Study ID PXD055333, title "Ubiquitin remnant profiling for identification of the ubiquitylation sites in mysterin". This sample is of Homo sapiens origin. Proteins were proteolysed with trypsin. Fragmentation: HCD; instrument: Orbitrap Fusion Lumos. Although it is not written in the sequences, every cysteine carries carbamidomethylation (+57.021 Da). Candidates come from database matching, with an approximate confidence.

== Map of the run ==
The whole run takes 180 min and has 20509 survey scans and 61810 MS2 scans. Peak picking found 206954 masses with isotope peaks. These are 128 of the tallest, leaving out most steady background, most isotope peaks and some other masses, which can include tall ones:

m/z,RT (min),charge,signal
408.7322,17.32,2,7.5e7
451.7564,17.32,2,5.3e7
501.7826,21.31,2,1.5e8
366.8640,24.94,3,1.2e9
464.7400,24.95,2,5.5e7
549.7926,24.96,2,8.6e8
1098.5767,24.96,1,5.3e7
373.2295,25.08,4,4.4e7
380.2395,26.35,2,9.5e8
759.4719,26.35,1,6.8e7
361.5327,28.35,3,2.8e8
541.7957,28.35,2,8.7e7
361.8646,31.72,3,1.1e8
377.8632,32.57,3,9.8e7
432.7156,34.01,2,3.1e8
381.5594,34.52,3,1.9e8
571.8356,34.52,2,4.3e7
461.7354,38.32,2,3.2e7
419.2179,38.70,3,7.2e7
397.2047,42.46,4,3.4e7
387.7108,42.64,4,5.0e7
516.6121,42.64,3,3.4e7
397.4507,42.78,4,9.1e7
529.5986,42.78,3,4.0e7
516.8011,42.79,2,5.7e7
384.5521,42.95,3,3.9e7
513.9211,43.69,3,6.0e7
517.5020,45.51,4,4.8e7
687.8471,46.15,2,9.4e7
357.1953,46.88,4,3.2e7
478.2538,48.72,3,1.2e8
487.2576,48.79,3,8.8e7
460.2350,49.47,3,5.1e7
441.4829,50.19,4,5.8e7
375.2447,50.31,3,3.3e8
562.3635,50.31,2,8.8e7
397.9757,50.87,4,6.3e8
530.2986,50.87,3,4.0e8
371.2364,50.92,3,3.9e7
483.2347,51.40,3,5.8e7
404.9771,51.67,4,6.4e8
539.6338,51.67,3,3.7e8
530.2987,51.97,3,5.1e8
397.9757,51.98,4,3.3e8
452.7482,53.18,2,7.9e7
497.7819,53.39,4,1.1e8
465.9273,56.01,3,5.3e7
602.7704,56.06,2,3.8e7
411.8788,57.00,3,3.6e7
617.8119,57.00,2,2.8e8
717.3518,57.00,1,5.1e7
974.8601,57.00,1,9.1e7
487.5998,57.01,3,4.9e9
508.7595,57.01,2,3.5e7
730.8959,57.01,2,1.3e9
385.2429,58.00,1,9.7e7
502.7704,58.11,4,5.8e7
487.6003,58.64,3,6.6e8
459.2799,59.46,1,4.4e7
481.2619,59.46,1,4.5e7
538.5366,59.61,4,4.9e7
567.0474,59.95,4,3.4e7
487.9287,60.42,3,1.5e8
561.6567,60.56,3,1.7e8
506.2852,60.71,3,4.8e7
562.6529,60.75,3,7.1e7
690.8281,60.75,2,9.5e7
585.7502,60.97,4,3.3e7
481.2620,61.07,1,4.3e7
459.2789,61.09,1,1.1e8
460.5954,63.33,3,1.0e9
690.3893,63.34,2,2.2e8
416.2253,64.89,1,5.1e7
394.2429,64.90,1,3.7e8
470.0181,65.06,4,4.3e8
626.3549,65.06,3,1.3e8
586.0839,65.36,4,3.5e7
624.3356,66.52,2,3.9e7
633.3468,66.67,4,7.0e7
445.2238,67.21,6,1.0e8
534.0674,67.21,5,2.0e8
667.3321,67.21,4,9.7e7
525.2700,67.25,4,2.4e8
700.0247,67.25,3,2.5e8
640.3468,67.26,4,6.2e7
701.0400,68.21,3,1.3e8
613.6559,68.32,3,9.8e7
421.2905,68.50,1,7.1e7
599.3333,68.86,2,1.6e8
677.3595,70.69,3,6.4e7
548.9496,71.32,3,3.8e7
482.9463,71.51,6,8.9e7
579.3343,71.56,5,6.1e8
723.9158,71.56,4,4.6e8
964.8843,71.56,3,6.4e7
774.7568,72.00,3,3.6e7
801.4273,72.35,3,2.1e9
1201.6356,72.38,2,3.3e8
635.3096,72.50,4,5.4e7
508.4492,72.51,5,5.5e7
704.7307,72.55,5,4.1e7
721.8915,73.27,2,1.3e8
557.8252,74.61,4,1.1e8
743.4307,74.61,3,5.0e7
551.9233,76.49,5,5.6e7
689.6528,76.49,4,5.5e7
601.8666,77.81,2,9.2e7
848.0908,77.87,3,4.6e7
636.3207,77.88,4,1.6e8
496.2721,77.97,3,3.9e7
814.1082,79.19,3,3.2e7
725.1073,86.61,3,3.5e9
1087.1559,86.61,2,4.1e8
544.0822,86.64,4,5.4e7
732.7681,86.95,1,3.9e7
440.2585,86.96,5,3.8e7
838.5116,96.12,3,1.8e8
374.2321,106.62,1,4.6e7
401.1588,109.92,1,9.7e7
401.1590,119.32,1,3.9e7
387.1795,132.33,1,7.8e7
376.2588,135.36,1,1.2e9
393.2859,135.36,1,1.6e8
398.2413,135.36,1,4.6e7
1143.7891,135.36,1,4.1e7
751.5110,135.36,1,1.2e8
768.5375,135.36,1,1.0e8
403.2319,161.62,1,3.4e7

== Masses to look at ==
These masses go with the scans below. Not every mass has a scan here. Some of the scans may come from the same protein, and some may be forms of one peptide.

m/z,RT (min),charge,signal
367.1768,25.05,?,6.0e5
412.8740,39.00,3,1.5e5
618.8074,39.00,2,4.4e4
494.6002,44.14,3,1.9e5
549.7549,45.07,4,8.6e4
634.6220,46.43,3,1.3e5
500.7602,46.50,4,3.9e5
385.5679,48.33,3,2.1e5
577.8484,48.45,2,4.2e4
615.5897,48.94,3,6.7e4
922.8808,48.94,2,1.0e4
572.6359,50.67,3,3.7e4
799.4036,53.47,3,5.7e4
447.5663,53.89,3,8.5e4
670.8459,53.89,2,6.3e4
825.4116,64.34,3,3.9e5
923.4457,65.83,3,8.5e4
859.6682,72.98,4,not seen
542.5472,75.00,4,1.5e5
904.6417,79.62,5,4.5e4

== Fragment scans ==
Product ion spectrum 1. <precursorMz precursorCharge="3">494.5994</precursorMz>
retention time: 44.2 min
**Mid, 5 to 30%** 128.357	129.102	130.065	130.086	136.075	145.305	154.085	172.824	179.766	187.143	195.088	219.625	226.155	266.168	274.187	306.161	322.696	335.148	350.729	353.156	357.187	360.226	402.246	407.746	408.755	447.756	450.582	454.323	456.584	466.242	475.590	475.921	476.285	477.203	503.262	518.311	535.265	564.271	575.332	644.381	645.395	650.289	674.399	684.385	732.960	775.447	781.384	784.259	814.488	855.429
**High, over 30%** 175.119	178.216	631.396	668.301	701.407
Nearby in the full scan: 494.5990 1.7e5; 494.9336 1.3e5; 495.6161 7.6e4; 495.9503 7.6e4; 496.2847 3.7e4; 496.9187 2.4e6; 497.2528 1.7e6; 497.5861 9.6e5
Candidates:
* HGGTLSDLGK(gg)QVR 99%
Peak labels: 175.119 (y1), 274.187 (y2), 402.246 (y3), 644.381 (y4), 322.696 (y4^2), 701.407 (y5), 814.488 (y6), 407.746 (y6^2), 195.088 (b2), 353.156 (b4), 466.242 (b5), 668.301 (b7), 781.384 (b8), 684.385 (y5-NH3), 335.148 (b4-H2O), 535.265 (b6-H2O), 650.289 (b7-H2O)

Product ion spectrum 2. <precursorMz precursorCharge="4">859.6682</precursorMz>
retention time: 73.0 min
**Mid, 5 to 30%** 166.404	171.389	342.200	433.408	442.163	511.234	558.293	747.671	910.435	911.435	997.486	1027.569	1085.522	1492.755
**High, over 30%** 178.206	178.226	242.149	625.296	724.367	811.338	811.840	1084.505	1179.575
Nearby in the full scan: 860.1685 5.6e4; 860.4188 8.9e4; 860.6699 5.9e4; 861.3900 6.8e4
Candidates:
* LQFQQQQNSIHAAK(gg)QLDMQSSWVYETGR 60%
* another sequence or form 40%
Peak labels: 625.296 (y5), 724.367 (y6), 910.435 (y7), 997.486 (y8), 1084.505 (y9), 242.149 (b2), 1085.522 (b9-NH3)

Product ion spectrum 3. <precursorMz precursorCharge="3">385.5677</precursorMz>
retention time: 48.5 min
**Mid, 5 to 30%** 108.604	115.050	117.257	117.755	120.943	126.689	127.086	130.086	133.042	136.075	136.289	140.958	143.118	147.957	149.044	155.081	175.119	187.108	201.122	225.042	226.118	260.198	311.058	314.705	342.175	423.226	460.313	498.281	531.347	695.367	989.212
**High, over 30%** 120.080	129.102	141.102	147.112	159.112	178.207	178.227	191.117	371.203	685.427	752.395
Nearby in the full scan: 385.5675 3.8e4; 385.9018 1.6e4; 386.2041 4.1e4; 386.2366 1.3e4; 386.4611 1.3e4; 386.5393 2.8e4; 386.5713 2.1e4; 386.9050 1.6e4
Candidates:
* GK(gg)AVGPASILK 99%
Peak labels: 147.112 (y1), 260.198 (y2), 460.313 (y4), 531.347 (y5), 314.705 (y6^2), 685.427 (y7), 371.203 (b3), 129.102 (y1-H2O), 130.086 (y1-NH3)

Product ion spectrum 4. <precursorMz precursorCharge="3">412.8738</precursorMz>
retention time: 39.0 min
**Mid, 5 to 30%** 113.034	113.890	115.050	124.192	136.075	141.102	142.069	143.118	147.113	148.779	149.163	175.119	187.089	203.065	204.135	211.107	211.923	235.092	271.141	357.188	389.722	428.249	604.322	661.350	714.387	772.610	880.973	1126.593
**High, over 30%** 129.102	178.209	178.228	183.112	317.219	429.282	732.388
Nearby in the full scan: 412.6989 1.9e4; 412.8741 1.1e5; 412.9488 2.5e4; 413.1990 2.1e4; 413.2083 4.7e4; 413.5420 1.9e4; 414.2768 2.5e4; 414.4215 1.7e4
Candidates:
* MMK(gg)AGGTEIGK 99%
Peak labels: 147.113 (y1), 204.135 (y2), 317.219 (y3), 661.350 (y7), 732.388 (y8), 129.102 (y1-H2O), 428.249 (y4-H2O), 235.092 (a2)

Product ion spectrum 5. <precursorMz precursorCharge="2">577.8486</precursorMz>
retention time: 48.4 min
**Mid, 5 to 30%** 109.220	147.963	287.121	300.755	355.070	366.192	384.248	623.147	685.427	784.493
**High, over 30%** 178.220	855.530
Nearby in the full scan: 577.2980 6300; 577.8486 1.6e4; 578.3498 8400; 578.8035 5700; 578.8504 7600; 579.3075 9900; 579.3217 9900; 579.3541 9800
Candidates:
* GK(gg)AVGPASILK 90%
Peak labels: 685.427 (y7), 784.493 (y8), 855.530 (y9)

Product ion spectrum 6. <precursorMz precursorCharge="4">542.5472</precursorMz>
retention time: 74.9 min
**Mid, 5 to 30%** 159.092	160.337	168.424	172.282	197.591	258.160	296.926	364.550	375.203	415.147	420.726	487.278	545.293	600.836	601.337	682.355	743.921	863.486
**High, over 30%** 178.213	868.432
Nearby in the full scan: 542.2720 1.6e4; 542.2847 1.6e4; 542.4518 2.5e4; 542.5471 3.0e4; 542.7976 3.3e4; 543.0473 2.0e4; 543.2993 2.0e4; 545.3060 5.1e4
Candidates: unidentified

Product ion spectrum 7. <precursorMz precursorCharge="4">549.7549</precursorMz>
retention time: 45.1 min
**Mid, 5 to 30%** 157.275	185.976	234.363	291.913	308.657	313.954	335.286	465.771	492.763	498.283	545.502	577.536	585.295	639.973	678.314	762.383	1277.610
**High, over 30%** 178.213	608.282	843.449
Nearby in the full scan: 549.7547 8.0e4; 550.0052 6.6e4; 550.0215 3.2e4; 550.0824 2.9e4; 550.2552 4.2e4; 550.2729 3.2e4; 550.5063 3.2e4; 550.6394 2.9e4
Candidates:
* YDAK(gg)CTKPDCPFTHVSR 50%
* YDAKCTK(gg)PDCPFTHVSR 40%
These differ only in where the modification sits.
Peak labels (first sequence): 498.283 (y4), 843.449 (y7), 608.282 (y10^2), 639.973 (y15^3), 678.314 (y16^3), 545.502 (precursor-NH3^4)

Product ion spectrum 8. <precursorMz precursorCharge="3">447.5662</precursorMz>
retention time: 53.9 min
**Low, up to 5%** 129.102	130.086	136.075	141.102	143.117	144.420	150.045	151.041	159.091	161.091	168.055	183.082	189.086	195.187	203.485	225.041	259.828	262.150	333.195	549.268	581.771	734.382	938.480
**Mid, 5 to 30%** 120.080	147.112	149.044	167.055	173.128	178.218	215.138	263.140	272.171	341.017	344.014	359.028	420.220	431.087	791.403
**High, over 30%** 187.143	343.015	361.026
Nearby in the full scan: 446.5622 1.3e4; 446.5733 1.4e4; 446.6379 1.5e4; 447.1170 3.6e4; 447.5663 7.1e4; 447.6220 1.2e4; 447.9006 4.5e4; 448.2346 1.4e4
Candidates:
* TLSTFK(gg)ESWK 99%
Peak labels: 147.112 (y1), 333.195 (y2), 420.220 (y3), 549.268 (y4), 791.403 (y5), 938.480 (y6), 215.138 (b2), 129.102 (y1-H2O), 130.086 (y1-NH3), 187.143 (a2), 120.080 (imm F), 159.091 (imm W)

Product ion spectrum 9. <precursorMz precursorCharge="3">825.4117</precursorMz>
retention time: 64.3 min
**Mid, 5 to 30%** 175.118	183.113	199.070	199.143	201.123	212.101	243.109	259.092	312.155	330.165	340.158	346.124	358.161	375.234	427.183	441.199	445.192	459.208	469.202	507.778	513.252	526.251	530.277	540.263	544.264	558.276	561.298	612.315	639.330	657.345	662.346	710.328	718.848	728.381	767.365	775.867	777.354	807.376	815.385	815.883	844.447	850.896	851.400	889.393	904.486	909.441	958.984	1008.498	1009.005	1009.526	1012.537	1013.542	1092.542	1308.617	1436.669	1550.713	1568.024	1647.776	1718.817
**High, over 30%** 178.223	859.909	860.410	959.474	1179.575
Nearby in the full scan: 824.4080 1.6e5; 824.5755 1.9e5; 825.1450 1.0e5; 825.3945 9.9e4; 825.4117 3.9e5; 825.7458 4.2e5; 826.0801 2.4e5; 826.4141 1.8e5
Candidates:
* LSEEVVVAPNQESGMK(gg)TADSLR 99%
Peak labels: 175.118 (y1), 375.234 (y3), 561.298 (y5), 662.346 (y6), 904.486 (y7), 1092.542 (y9), 1179.575 (y10), 1308.617 (y11), 1436.669 (y12), 718.848 (y12^2), 1550.713 (y13), 775.867 (y13^2), 1647.776 (y14), 1718.817 (y15), 859.909 (y15^2), 909.441 (y16^2), 958.984 (y17^2), 201.123 (b2), 330.165 (b3), 459.208 (b4), 558.276 (b5), 657.345 (b6), 710.328 (y12-NH3^2), 815.385 (y14-H2O^2), 815.883 (y14-NH3^2), 850.896 (y15-H2O^2), 851.400 (y15-NH3^2), 183.113 (b2-H2O), 312.155 (b3-H2O), 441.199 (b4-H2O), 540.263 (b5-H2O), 639.330 (b6-H2O), 530.277 (a5), 199.143 (internal VV), 212.101 (internal PN), 243.109 (internal NQ), 259.092 (internal EE), 346.124 (internal SEE), 358.161 (internal EEV), 445.192 (internal SEEV), 469.202 (internal PNQE), 860.410 (y15^2+i)

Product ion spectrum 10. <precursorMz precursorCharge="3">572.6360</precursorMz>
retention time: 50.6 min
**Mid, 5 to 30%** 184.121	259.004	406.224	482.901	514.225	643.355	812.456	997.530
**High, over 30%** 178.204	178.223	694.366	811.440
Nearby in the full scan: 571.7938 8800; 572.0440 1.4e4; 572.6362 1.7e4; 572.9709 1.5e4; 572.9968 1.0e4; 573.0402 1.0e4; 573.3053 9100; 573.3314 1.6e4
Candidates:
* TGSISSSVSVPAK(gg)PER 60%
* another sequence or form 40%
Peak labels: 643.355 (y4), 811.440 (y6), 406.224 (y6^2), 997.530 (y8)

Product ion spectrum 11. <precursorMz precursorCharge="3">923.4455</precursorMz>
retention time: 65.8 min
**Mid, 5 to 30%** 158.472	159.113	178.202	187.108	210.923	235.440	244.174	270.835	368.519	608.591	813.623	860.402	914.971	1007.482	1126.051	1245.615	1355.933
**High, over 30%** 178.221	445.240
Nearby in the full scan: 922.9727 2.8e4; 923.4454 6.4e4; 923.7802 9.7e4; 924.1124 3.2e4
Candidates:
* SVTTEPSSLK(gg)SSDTNIFDSNVPSNK 60%
* another sequence or form 40%
Peak labels: 445.240 (y4), 860.402 (y8), 1007.482 (y9), 1126.051 (y20^2), 187.108 (b2), 159.113 (a2)

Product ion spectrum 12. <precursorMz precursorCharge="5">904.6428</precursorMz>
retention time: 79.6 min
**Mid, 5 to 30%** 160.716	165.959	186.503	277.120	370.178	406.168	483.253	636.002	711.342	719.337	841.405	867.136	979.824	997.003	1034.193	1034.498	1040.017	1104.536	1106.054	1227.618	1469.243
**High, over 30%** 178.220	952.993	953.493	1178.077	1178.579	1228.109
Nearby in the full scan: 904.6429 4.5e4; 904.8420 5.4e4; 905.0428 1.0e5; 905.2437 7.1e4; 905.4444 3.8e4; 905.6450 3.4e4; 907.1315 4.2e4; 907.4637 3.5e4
Candidates:
* SSLTEPTAEVYNQYPSNALVFESSPFNTGSAHVK(gg)HLPETR 60%
* another sequence or form 40%
Peak labels: 952.993 (y16^2), 1040.017 (y18^2), 1104.536 (y19^2), 1178.077 (y20^2), 1227.618 (y21^2), 1178.579 (b11), 483.253 (internal PSNAL), 953.493 (y16^2+i), 1228.109 (y21^2+i)

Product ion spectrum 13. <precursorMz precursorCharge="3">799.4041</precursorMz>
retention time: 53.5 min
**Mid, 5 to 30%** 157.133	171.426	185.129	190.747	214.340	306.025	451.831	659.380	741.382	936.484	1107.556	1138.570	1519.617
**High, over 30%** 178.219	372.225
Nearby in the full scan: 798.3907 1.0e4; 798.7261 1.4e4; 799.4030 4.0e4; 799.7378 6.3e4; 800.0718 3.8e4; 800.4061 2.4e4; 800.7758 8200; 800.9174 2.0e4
Candidates:
* AISEAQESVTK(gg)TTNYSTVPQK 90%
Peak labels: 372.225 (y3), 659.380 (y6), 936.484 (y8), 1138.570 (y10), 741.382 (y12^2), 185.129 (b2), 157.133 (a2)

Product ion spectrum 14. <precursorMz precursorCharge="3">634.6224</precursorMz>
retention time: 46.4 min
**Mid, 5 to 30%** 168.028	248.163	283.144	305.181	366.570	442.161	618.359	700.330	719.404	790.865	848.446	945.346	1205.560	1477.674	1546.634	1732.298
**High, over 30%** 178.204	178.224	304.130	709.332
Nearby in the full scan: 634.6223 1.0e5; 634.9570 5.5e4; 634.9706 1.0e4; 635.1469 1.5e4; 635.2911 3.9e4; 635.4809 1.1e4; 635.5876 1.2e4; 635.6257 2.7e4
Candidates:
* SSFYPDGGDQETAK(gg)TGK 90%
Peak labels: 305.181 (y3), 618.359 (y5), 719.404 (y6), 848.446 (y7), 1205.560 (y11), 709.332 (y13^2), 790.865 (y14^2), 700.330 (y13-H2O^2), 304.130 (b3-H2O)

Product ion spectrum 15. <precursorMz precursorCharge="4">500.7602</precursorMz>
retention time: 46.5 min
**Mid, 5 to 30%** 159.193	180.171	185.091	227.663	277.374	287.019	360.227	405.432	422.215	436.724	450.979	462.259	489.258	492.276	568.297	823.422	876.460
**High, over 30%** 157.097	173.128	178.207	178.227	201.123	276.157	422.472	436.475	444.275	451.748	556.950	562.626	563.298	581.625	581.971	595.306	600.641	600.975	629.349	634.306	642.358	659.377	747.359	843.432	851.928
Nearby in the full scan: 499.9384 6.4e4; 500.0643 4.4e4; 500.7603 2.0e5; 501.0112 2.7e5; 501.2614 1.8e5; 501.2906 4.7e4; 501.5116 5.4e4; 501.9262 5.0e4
Candidates:
* ISPPIKEEETK(gg)GDSVEK 85%
* ISPPIK(gg)EEETKGDSVEK 5%
These differ only in where the modification sits.
Peak labels (first sequence): 276.157 (y2), 462.259 (y4), 634.306 (y6), 876.460 (y7), 489.258 (y8^2), 851.928 (y14^2), 568.297 (y14^3), 600.641 (y15^3), 201.123 (b2), 843.432 (y14-NH3^2), 173.128 (a2), 600.975 (y15^3+i)

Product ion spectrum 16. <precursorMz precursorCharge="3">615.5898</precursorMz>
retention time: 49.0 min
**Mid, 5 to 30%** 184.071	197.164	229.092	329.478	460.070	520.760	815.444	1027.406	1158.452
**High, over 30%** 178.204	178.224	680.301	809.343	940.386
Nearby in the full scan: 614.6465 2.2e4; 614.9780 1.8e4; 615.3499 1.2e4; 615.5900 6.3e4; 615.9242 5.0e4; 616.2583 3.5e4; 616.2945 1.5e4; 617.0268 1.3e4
Candidates:
* NNSEK(gg)MSMEDENFR 90%
Peak labels: 680.301 (y5), 809.343 (y6), 940.386 (y7), 1027.406 (y8), 1158.452 (y9), 229.092 (b2)

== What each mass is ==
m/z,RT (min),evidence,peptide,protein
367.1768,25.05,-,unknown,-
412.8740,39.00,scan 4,MMK(gg)AGGTEIGK,ZRANB2
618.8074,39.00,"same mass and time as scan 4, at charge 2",MMK(gg)AGGTEIGK,ZRANB2
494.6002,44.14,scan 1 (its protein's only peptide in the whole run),HGGTLSDLGK(gg)QVR,VMA12 (rests on one peptide)
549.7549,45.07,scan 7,YDAK(gg)CTKPDCPFTHVSR (site uncertain),ZC3H14
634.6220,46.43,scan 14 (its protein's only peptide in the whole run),SSFYPDGGDQETAK(gg)TGK,BCLAF1 (rests on one peptide)
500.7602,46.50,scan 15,ISPPIKEEETK(gg)GDSVEK (site uncertain),ZC3H14
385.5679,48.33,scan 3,GK(gg)AVGPASILK,ZRANB2
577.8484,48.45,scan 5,GK(gg)AVGPASILK,ZRANB2
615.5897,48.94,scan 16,NNSEK(gg)MSMEDENFR,ZC3H14
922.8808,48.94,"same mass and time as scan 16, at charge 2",NNSEK(gg)MSMEDENFR,ZC3H14
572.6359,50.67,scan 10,TGSISSSVSVPAK(gg)PER (uncertain),"ZC3H14, if the peptide is right"
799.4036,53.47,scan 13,AISEAQESVTK(gg)TTNYSTVPQK,ZC3H14
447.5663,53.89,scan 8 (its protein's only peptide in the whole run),TLSTFK(gg)ESWK,TMEM35B (rests on one peptide)
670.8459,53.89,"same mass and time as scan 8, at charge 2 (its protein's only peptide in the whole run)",TLSTFK(gg)ESWK,TMEM35B (rests on one peptide)
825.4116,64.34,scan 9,LSEEVVVAPNQESGMK(gg)TADSLR,ZC3H14
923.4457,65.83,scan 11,SVTTEPSSLK(gg)SSDTNIFDSNVPSNK (uncertain),"ZC3H14, if the peptide is right"
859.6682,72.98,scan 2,LQFQQQQNSIHAAK(gg)QLDMQSSWVYETGR (uncertain),"ZC3H14, if the peptide is right"
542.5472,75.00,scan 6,unknown,-
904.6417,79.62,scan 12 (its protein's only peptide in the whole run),SSLTEPTAEVYNQYPSNALVFESSPFNTGSAHVK(gg)HLPETR (uncertain),"MFSD4B, if the peptide is right (rests on one peptide)"

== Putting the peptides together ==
- Scans 3, 4 and 5: 2 peptides of Zinc finger Ran-binding domain-containing protein 2 (ZRANB2, O95218). These scans cover residues 44-54 and 136-146 of its 330 residues.
- Scans 7, 9, 13, 15 and 16: 5 peptides of Zinc finger CCCH domain-containing protein 14 (ZC3H14, Q6PJT7). These scans cover residues 279-292, 358-378, 408-424, 474-495 and 643-659 of its 736 residues. Scans 2, 10 and 11 may belong here too.